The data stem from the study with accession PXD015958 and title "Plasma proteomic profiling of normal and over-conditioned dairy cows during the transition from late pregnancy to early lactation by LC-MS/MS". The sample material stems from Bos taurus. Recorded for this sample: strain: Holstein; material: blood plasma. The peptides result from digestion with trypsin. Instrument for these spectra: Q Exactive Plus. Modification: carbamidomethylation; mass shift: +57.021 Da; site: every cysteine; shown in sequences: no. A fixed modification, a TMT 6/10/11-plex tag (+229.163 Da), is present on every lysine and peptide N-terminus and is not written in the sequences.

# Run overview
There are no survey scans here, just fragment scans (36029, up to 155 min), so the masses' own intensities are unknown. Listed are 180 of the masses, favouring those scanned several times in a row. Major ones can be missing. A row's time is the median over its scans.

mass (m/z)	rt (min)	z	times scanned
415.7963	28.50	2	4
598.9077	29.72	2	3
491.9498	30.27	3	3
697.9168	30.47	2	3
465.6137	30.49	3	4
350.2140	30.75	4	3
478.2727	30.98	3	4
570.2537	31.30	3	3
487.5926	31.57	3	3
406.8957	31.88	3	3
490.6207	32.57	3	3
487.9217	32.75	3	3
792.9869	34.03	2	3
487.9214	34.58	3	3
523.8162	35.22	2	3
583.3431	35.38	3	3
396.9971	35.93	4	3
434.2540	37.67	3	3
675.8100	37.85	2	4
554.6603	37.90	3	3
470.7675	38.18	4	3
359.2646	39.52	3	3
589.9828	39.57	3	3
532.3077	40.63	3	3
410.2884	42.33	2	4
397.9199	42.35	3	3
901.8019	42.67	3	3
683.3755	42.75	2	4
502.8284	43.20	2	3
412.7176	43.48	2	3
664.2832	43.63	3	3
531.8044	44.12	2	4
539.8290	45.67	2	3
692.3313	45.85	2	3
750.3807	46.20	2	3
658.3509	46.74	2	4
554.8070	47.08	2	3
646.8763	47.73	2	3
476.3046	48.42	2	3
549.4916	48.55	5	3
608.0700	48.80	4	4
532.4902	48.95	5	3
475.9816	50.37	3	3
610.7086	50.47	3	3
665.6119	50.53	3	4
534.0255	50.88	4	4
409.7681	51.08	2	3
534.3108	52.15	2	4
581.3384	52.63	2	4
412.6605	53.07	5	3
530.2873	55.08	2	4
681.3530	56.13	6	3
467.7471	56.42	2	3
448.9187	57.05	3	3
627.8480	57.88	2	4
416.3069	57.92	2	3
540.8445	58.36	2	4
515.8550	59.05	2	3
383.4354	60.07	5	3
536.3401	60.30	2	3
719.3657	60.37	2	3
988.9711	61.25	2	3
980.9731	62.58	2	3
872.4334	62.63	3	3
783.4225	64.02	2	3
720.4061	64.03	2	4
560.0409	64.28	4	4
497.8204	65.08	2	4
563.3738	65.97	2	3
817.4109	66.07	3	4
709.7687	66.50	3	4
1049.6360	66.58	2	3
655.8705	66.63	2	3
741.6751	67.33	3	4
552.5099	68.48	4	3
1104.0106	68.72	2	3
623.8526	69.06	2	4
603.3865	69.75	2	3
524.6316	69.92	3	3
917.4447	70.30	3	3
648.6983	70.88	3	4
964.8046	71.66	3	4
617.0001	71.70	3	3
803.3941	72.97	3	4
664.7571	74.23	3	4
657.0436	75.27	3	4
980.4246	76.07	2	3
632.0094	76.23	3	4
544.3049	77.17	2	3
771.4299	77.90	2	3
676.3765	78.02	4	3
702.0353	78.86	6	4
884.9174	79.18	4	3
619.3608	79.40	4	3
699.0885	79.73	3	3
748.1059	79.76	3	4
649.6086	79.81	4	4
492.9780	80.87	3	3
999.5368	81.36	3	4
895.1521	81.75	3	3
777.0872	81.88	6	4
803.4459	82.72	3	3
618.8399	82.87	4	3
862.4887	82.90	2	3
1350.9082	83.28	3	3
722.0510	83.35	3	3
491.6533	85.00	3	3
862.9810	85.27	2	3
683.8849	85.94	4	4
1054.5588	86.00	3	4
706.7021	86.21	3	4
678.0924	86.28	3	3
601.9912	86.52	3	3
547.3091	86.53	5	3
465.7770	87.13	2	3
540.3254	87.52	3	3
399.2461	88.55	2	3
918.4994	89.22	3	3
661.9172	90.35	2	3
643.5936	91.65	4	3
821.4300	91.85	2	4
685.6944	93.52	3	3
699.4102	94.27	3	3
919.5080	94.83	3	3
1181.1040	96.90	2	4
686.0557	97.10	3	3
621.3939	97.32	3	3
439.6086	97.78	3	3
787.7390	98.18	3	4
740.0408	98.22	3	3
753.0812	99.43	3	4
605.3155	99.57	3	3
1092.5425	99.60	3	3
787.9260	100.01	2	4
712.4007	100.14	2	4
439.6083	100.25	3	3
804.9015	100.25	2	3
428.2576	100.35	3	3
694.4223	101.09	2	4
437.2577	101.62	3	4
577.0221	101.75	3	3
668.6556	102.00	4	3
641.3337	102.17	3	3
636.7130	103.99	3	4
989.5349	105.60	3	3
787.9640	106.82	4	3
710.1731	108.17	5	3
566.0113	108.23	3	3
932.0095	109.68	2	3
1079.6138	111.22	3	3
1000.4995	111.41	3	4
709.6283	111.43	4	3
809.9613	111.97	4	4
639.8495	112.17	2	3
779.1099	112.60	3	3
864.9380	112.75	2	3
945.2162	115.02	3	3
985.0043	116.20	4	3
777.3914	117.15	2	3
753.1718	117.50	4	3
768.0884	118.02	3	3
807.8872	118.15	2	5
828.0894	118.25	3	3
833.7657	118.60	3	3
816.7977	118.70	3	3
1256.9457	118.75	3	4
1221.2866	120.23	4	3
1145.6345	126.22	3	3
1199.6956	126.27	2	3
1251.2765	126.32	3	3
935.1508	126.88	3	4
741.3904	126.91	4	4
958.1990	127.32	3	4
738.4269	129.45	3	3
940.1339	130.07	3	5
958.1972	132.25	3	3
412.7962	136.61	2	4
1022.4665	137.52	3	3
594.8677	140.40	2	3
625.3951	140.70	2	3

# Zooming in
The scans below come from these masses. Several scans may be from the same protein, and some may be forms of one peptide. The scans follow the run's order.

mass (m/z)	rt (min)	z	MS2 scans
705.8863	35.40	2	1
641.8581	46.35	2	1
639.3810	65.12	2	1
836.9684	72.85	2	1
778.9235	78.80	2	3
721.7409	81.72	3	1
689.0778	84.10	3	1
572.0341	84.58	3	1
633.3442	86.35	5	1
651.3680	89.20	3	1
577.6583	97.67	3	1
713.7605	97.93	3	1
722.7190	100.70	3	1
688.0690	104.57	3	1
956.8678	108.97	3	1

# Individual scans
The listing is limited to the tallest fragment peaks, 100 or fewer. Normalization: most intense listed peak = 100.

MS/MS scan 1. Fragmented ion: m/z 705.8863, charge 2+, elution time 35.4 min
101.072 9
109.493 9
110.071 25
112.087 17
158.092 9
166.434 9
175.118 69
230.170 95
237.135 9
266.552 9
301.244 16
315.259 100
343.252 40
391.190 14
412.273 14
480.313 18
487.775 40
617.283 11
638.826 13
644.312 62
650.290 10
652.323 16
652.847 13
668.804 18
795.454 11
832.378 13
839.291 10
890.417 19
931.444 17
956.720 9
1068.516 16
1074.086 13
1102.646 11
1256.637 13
Assignments: 315.259 -> a1, 230.170 -> tag ion, 175.118 -> y1, 343.252 -> b1, 110.071 -> imm H, 480.313 -> b2, 931.444 -> y8, 112.087 -> imm R-NH3, 1068.516 -> y9, 832.378 -> y7, 795.454 -> b5, 237.135 -> internal HV, 101.072 -> imm Q, 158.092 -> y1-NH3
Best hit: LHVSEQNAQR
Conf.: 0.99
From: Apolipoprotein B (APOB, E1BNR0)

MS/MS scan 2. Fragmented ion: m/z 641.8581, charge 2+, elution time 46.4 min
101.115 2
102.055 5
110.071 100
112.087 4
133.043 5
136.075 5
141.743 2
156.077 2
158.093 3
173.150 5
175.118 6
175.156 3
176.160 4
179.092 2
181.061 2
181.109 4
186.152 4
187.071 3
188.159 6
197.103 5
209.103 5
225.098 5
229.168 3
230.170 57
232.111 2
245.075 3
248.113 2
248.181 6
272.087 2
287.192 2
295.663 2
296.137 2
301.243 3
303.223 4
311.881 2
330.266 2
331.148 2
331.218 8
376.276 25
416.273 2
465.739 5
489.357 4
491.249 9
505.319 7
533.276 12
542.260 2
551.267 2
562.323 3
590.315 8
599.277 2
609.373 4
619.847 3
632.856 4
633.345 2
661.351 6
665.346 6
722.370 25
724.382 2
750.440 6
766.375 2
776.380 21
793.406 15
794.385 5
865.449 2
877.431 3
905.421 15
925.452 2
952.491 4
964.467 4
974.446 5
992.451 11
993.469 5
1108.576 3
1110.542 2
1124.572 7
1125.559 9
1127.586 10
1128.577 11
Assignments: 230.170 -> tag ion, 376.276 -> y1, 533.276 -> b3, 331.218 -> b1, 750.440 -> y4, 133.043 -> imm C(cam), 303.223 -> a1, 489.357 -> y2, 632.856 -> prec-H2O++, 952.491 -> y6, 865.449 -> y5, 633.345 -> prec-NH3++
Best hit: TSDCTLK
Conf.: 0.90
From: Apolipoprotein B (APOB, E1BNR0)
Probably co-isolated: TCVADESHAGCEK [z=3] - 491.249 -> b2, 505.319 -> y2, 590.315 -> b3, 661.351 -> b4, 665.346 -> y3, 722.370 -> y4, 776.380 -> b5, 793.406 -> y5, 905.421 -> b6, 992.451 -> b7

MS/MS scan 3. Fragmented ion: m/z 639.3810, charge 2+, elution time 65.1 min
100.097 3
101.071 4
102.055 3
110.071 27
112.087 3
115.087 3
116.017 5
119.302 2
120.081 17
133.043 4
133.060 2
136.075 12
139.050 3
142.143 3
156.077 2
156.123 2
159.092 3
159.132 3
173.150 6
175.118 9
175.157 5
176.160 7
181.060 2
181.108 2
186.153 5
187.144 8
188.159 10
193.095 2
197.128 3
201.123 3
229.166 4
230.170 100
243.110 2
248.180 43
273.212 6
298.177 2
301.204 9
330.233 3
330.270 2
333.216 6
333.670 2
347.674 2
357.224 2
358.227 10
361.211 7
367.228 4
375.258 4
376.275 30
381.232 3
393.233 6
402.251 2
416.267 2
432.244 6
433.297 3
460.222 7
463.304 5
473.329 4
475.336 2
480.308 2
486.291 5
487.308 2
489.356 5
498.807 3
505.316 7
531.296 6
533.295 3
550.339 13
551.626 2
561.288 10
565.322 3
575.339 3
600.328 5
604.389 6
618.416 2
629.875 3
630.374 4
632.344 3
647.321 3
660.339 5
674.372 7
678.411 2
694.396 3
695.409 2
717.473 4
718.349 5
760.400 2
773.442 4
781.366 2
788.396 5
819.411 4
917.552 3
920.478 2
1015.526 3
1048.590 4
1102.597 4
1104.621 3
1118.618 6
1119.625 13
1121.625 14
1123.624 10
Assignments: 230.170 -> tag ion, 376.275 -> y1, 561.288 -> b3, 361.211 -> b1, 505.316 -> y2, 674.372 -> b4, 333.216 -> a1, 432.244 -> b2, 604.389 -> y3, 630.374 -> prec-H2O++, 717.473 -> y4, 773.442 -> b5, 533.295 -> a3, 102.055 -> imm E, 917.552 -> y6, 487.308 -> y2-H2O
Best hit: MAEIVEK
Conf.: 0.98
From: Apolipoprotein B (APOB, E1BNR0)

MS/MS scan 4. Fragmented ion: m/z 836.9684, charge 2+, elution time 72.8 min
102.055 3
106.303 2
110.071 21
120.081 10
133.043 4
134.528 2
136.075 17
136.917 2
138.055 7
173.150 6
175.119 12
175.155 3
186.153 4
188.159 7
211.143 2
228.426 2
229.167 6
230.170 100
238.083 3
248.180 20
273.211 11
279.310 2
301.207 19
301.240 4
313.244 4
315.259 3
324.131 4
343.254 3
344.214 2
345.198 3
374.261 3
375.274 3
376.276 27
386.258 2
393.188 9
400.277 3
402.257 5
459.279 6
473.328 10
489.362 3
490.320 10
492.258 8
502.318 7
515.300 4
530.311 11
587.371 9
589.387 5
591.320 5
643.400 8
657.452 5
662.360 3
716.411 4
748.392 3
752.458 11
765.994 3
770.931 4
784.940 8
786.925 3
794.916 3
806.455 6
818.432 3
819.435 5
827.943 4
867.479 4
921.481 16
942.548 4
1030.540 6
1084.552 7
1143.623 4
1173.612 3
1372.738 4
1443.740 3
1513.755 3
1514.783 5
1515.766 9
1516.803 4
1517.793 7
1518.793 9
Assignments: 230.170 -> tag ion, 376.276 -> y1, 301.207 -> b1, 136.075 -> imm Y, 921.481 -> b7, 752.458 -> y4, 273.211 -> a1, 530.311 -> b4, 490.320 -> y2, 643.400 -> b5, 502.318 -> a4, 1084.552 -> b8, 806.455 -> b6, 459.279 -> b3, 1030.540 -> y6, 402.257 -> b2, 589.387 -> y3, 867.479 -> y5, 1143.623 -> y7, 1372.738 -> y10, 374.261 -> a2
Best hit: ATGALYDYVNK
Conf.: 0.99
From: Apolipoprotein B (APOB, E1BNR0)

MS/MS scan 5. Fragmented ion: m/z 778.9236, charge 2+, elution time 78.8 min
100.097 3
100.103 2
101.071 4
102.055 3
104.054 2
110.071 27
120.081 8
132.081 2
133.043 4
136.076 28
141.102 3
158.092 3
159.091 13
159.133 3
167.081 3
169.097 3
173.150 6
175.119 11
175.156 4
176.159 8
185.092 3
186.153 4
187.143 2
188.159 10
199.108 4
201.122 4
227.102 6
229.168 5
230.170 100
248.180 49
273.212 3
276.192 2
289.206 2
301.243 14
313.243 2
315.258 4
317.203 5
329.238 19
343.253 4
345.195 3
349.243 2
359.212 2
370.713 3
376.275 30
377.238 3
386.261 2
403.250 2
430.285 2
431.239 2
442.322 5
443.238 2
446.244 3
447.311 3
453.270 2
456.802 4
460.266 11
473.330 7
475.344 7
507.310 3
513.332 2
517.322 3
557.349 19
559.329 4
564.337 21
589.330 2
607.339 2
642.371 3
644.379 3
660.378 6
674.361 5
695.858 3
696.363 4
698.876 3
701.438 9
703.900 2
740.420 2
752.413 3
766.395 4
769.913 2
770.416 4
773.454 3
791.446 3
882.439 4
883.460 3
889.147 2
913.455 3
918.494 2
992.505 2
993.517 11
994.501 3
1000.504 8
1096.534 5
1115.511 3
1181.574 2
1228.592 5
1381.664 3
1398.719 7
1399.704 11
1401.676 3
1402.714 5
Assignments: 230.170 -> tag ion, 376.275 -> y1, 329.238 -> b1, 301.243 -> a1, 120.081 -> imm F, 1228.592 -> y8, 766.395 -> y4, 133.043 -> imm C(cam), 770.416 -> prec-H2O++ isotope, 644.379 -> b4, 102.055 -> imm E, 791.446 -> b5, 517.322 -> a3, 913.455 -> y5, 769.913 -> prec-H2O++, 1181.574 -> b8, 430.285 -> b2
Best hit: VTDVFETCK
Conf.: 0.95
From: Alpha-protein kinase 2 (ALPK2, F1MKY9)

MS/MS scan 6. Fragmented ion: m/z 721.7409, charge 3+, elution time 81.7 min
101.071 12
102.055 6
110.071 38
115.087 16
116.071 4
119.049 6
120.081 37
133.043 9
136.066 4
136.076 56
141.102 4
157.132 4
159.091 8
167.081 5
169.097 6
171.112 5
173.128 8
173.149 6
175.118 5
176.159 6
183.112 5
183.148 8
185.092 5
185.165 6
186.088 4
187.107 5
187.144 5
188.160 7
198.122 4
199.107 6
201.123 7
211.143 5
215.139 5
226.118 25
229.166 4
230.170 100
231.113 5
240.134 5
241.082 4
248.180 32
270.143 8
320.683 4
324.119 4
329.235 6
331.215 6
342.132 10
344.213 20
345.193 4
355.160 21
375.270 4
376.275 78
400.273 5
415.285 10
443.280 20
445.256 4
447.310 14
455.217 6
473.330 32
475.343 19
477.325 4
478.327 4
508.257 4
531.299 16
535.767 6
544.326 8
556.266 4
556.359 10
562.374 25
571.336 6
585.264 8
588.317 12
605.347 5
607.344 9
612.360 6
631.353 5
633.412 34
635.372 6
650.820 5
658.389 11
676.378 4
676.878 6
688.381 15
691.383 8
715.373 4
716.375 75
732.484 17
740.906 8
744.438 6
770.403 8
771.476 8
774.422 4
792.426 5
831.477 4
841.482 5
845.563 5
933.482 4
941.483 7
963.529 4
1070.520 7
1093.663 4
Assignments: 230.170 -> tag ion, 376.275 -> y1, 716.375 -> b5, 120.081 -> imm F, 633.412 -> y4, 562.374 -> y3, 355.160 -> internal PQE, 475.343 -> y2, 732.484 -> y5, 531.299 -> b3, 688.381 -> a5, 588.317 -> b4, 101.071 -> imm Q, 941.483 -> b7, 1070.520 -> b8, 102.055 -> imm E, 845.563 -> y6, 345.193 -> b1
Best hit: DSVGQPQEFTLVASVK
Conf.: 0.99
From: Apolipoprotein B (APOB, E1BNR0)

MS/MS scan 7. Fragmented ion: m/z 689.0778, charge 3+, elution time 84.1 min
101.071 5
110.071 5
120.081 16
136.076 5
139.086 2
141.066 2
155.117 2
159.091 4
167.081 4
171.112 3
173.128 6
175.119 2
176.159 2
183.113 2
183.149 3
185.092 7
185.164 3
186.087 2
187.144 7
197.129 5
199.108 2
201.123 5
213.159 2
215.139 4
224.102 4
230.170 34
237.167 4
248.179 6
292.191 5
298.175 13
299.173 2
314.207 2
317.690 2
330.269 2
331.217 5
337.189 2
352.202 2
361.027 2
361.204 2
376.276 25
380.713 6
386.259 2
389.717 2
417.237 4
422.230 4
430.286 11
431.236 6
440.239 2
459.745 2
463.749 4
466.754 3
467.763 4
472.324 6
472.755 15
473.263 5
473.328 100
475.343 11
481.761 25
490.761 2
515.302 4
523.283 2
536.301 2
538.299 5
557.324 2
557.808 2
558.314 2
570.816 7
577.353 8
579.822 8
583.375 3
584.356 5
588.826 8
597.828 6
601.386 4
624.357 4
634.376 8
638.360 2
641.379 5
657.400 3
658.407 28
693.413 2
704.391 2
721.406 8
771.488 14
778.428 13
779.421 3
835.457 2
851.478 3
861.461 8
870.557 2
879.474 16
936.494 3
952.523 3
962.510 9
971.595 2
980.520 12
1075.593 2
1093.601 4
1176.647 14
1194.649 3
Assignments: none made
Best hit: unknown

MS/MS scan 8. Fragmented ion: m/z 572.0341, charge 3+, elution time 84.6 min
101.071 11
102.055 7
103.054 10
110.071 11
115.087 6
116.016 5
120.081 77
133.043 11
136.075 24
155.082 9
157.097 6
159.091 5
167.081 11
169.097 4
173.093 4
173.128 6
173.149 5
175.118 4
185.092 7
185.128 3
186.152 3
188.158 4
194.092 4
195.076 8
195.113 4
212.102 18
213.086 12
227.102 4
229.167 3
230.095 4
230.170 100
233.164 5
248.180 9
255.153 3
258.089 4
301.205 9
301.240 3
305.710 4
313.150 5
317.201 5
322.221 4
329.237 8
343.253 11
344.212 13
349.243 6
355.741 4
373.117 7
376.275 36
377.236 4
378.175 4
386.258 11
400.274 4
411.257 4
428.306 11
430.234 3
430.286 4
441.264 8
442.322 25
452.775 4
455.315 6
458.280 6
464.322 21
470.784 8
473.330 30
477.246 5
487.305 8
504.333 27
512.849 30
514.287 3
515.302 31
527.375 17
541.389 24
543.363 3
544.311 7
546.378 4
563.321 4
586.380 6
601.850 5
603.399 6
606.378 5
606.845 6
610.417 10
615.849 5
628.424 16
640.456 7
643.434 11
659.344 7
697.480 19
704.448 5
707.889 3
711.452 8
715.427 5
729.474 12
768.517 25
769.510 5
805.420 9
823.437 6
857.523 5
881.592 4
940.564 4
Assignments: 230.170 -> tag ion, 376.275 -> y1, 504.333 -> y2, 768.517 -> b6, 697.480 -> b5, 527.375 -> b3, 344.212 -> y4-NH3++, 101.071 -> imm Q, 428.306 -> b2, 487.305 -> y2-NH3, 329.237 -> b1, 640.456 -> b4, 102.055 -> imm E, 586.380 -> y3-NH3, 603.399 -> y3, 704.448 -> y4, 881.592 -> b7, 301.240 -> a1
Best hit: VVVIGALETVQK
Conf.: 0.99
From: Apolipoprotein B (APOB, E1BNR0)

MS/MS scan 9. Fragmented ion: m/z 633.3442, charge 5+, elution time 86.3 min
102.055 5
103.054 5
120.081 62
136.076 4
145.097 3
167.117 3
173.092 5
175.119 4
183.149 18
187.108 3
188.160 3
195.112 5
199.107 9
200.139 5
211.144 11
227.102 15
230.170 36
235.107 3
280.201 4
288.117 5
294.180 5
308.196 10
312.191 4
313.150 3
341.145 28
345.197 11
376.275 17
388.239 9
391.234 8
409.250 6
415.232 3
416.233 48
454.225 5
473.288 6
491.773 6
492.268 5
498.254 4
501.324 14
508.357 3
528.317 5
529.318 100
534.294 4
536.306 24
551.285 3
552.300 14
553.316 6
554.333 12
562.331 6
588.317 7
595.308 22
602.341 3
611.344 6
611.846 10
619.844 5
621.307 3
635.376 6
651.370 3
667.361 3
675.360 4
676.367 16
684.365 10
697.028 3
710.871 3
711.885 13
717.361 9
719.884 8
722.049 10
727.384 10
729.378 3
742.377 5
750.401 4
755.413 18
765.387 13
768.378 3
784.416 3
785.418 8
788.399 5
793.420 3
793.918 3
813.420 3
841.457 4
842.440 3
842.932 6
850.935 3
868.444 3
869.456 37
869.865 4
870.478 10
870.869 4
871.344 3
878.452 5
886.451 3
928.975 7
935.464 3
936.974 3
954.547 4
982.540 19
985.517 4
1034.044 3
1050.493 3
Assignments: none made
Best hit: unidentified

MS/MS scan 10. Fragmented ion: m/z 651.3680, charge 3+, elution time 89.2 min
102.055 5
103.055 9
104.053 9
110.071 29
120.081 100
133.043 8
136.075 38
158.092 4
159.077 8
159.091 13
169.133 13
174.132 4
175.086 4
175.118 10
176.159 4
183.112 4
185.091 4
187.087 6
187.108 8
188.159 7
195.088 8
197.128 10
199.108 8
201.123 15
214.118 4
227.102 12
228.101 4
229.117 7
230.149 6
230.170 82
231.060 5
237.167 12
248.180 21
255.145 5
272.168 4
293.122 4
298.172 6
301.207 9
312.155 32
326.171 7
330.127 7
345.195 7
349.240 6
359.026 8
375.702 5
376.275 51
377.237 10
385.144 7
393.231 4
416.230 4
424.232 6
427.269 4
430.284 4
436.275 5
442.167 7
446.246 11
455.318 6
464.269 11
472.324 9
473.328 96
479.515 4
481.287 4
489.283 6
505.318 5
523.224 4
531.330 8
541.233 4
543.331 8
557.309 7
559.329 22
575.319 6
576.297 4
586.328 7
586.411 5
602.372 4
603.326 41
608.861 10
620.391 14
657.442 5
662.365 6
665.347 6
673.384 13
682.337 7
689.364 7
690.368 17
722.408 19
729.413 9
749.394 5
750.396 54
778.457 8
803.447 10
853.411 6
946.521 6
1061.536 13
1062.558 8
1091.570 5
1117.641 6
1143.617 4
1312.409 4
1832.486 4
Assignments: 120.081 -> imm F, 473.328 -> y2, 230.170 -> tag ion, 750.396 -> b5, 376.275 -> y1, 603.326 -> b4, 312.155 -> internal PVD, 620.391 -> y3, 1061.536 -> b8, 237.167 -> y2++, 301.207 -> b1, 778.457 -> y5, 489.283 -> b3, 946.521 -> b7, 455.318 -> y2-H2O
Best hit: ATSNFPVDLSAFPK
Conf.: 0.99
From: Apolipoprotein B (APOB, E1BNR0)

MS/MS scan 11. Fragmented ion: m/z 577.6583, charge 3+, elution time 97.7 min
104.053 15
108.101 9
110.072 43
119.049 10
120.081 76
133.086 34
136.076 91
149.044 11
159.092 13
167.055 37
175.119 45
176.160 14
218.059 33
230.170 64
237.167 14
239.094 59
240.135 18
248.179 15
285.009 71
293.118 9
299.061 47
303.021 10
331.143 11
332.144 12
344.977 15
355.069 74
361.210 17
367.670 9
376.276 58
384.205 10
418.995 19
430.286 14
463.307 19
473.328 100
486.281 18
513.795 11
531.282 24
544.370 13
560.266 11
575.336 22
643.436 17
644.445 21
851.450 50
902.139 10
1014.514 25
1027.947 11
Assignments: 473.328 -> y2, 136.076 -> imm Y, 120.081 -> imm F, 230.170 -> tag ion, 376.276 -> y1, 851.450 -> b5, 1014.514 -> b6, 575.336 -> b3, 361.210 -> b1, 104.053 -> imm M, 237.167 -> y2++
Best hit: MLTFEYMIPK
Conf.: 0.99
From: Apolipoprotein B (APOB, E1BNR0)

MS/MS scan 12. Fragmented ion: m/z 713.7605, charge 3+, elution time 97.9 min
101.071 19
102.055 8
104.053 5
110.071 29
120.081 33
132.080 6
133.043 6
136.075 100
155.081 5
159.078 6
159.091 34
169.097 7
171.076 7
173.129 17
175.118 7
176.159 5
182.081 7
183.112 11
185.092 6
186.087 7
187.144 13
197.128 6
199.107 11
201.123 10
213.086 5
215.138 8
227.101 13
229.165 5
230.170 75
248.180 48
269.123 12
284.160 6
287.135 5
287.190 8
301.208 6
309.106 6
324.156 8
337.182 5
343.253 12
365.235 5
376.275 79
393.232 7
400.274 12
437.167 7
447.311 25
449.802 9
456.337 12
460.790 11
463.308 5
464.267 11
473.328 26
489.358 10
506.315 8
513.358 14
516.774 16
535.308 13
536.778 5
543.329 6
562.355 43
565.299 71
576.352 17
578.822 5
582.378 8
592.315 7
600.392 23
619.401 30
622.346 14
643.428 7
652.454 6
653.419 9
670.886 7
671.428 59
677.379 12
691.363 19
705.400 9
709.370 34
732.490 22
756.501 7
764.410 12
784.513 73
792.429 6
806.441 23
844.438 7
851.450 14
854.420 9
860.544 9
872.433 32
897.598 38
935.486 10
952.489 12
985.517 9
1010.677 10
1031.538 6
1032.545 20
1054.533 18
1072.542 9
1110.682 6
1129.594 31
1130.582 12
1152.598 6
Assignments: 376.275 -> y1, 230.170 -> tag ion, 784.513 -> b6, 565.299 -> y8++, 671.428 -> b5, 897.598 -> b7, 1129.594 -> y8, 447.311 -> y2, 600.392 -> b4, 806.441 -> y5, 1032.545 -> y7, 576.352 -> y3, 516.774 -> y7++, 513.358 -> b3, 400.274 -> b2, 1010.677 -> b8, 935.486 -> y6, 653.419 -> b5-H2O, 705.400 -> y4, 324.156 -> internal PPE, 287.190 -> b1, 102.055 -> imm E, 582.378 -> b4-H2O, 643.428 -> a5
Best hit: GIISALLLPPETEEAK
Conf.: 0.99
From: Apolipoprotein B (APOB, E1BNR0)
Probably co-isolated: YAASSYLSLTSSDWK [z=3] - 464.267 -> b2, 535.308 -> b3, 562.355 -> y2, 677.379 -> y3, 709.370 -> b5, 764.410 -> y4, 872.433 -> b6, 952.489 -> y6, 985.517 -> b7, 1072.542 -> b8

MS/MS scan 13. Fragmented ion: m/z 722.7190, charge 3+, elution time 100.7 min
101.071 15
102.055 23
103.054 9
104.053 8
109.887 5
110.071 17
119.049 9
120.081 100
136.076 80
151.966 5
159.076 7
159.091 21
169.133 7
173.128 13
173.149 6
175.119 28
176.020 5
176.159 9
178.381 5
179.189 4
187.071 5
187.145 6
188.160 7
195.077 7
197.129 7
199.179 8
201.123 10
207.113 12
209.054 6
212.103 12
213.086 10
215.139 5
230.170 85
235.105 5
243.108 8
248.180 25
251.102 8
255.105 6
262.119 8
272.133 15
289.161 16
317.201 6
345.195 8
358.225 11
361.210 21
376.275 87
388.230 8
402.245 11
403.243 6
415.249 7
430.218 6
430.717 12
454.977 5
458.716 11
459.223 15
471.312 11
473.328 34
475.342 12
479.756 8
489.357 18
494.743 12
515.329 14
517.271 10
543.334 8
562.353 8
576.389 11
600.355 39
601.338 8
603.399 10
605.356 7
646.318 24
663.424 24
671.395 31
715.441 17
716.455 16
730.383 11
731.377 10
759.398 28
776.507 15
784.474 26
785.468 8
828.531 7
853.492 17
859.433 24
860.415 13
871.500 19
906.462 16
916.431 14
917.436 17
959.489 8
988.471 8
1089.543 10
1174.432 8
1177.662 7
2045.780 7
Assignments: 120.081 -> imm F, 230.170 -> tag ion, 600.355 -> b3, 671.395 -> b4, 175.119 -> y1, 759.398 -> y6, 784.474 -> b5, 646.318 -> y5, 102.055 -> imm E, 871.500 -> b6, 853.492 -> b6-H2O, 289.161 -> y2, 906.462 -> y7, 272.133 -> y2-NH3, 101.071 -> imm Q, 358.225 -> b1, 471.312 -> b2, 517.271 -> y4, 388.230 -> y3
Best hit: QLEALSFNQFLEEVNR
Conf.: 0.99
From: Apolipoprotein B (APOB, E1BNR0)
Probably co-isolated: ANWEEGAASELLSSLK [z=3] - 376.275 -> y1, 415.249 -> b2, 489.357 -> y2, 576.389 -> y3, 663.424 -> y4, 776.507 -> y5, 916.431 -> b6

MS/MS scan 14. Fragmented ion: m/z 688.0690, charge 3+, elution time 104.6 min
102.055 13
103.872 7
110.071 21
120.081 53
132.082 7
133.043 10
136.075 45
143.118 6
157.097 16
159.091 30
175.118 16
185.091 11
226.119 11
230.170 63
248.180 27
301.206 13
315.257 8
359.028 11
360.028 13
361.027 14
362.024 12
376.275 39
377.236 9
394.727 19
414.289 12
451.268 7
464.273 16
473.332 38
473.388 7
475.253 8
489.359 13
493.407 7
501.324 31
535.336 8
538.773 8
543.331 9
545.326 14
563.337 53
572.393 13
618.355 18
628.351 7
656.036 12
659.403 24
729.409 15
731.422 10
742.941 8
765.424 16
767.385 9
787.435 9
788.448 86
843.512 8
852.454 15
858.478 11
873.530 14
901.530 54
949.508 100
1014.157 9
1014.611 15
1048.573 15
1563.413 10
Assignments: 949.508 -> y9, 788.448 -> b6, 230.170 -> tag ion, 901.530 -> b7, 120.081 -> imm F, 563.337 -> b3, 618.355 -> y6, 464.273 -> b2, 175.118 -> y1, 765.424 -> y7, 157.097 -> internal PS-CO, 1014.611 -> b8, 1048.573 -> y10, 852.454 -> y8, 873.530 -> a7, 545.326 -> b3-H2O, 226.119 -> internal PAG, 185.091 -> internal PS, 731.422 -> b5, 377.236 -> b1, 535.336 -> a3, 475.253 -> y9++
Best hit: FSVPAGILVPSFGTLTAR
Conf.: 0.99
From: Apolipoprotein B (APOB, E1BNR0)

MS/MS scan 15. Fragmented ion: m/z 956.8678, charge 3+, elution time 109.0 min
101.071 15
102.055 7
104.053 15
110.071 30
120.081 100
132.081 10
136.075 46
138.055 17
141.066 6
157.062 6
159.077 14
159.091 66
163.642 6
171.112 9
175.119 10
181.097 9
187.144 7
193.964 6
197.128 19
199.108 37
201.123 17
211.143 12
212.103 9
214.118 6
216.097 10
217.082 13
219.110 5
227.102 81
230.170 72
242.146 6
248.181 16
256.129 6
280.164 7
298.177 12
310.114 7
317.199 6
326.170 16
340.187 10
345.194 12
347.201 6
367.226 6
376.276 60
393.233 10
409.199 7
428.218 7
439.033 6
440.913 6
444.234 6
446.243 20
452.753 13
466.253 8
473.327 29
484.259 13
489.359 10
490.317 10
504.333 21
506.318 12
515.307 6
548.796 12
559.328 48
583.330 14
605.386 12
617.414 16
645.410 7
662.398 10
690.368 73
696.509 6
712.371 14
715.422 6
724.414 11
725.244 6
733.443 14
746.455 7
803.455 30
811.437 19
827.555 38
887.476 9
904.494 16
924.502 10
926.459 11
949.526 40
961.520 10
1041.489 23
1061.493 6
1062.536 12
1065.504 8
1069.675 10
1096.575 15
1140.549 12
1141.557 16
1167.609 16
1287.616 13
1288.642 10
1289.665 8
Assignments: 120.081 -> imm F, 230.170 -> tag ion, 376.276 -> y1, 136.075 -> imm Y, 949.526 -> b7, 827.555 -> y5, 504.333 -> y2, 617.414 -> y3, 1167.609 -> b9, 101.071 -> imm Q, 1096.575 -> b8, 733.443 -> b5, 506.318 -> b2, 605.386 -> b3, 340.187 -> internal IEP, 1069.675 -> y7, 393.233 -> b1, 662.398 -> b4, 102.055 -> imm E, 715.422 -> b5-H2O
Best hit: YIVGATDFASQLSSQIEPLIQK at M+2
Conf.: 0.40
Close rivals: YIVGATDFASQ[+0.9840]LSSQIEPLIQK at M+1 (0.30); YIVGATDFASQLSSQ[+0.9840]IEPLIQK at M+1 (0.25)
From: Apolipoprotein B (APOB, E1BNR0)

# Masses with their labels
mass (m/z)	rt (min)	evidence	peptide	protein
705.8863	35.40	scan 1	LHVSEQNAQR	APOB
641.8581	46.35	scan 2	TSDCTLK	APOB
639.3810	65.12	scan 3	MAEIVEK	APOB
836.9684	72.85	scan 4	ATGALYDYVNK	APOB
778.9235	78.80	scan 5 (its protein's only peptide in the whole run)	VTDVFETCK	ALPK2 (rests on one peptide)
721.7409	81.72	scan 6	DSVGQPQEFTLVASVK	APOB
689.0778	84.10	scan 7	not assigned	-
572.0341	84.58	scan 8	VVVIGALETVQK	APOB
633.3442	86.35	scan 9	not assigned	-
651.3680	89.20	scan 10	ATSNFPVDLSAFPK	APOB
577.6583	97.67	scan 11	MLTFEYMIPK	APOB
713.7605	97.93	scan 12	GIISALLLPPETEEAK	APOB
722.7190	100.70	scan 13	QLEALSFNQFLEEVNR	APOB
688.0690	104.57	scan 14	FSVPAGILVPSFGTLTAR	APOB
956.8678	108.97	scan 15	YIVGATDFASQLSSQIEPLIQK at M+2 (uncertain)	APOB

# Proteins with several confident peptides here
- Scans 1, 2, 3, 4, 6, 8, 10, 11, 12, 13, 14 and 15: 12 peptides of Apolipoprotein B (APOB, E1BNR0). These scans cover residues 91-97, 156-171, 332-341, 1186-1199, 2041-2056, 2083-2094, 2377-2383, 2394-2409, 3258-3267, 3861-3878, 4070-4080 and 4427-4448 of its 4567 residues.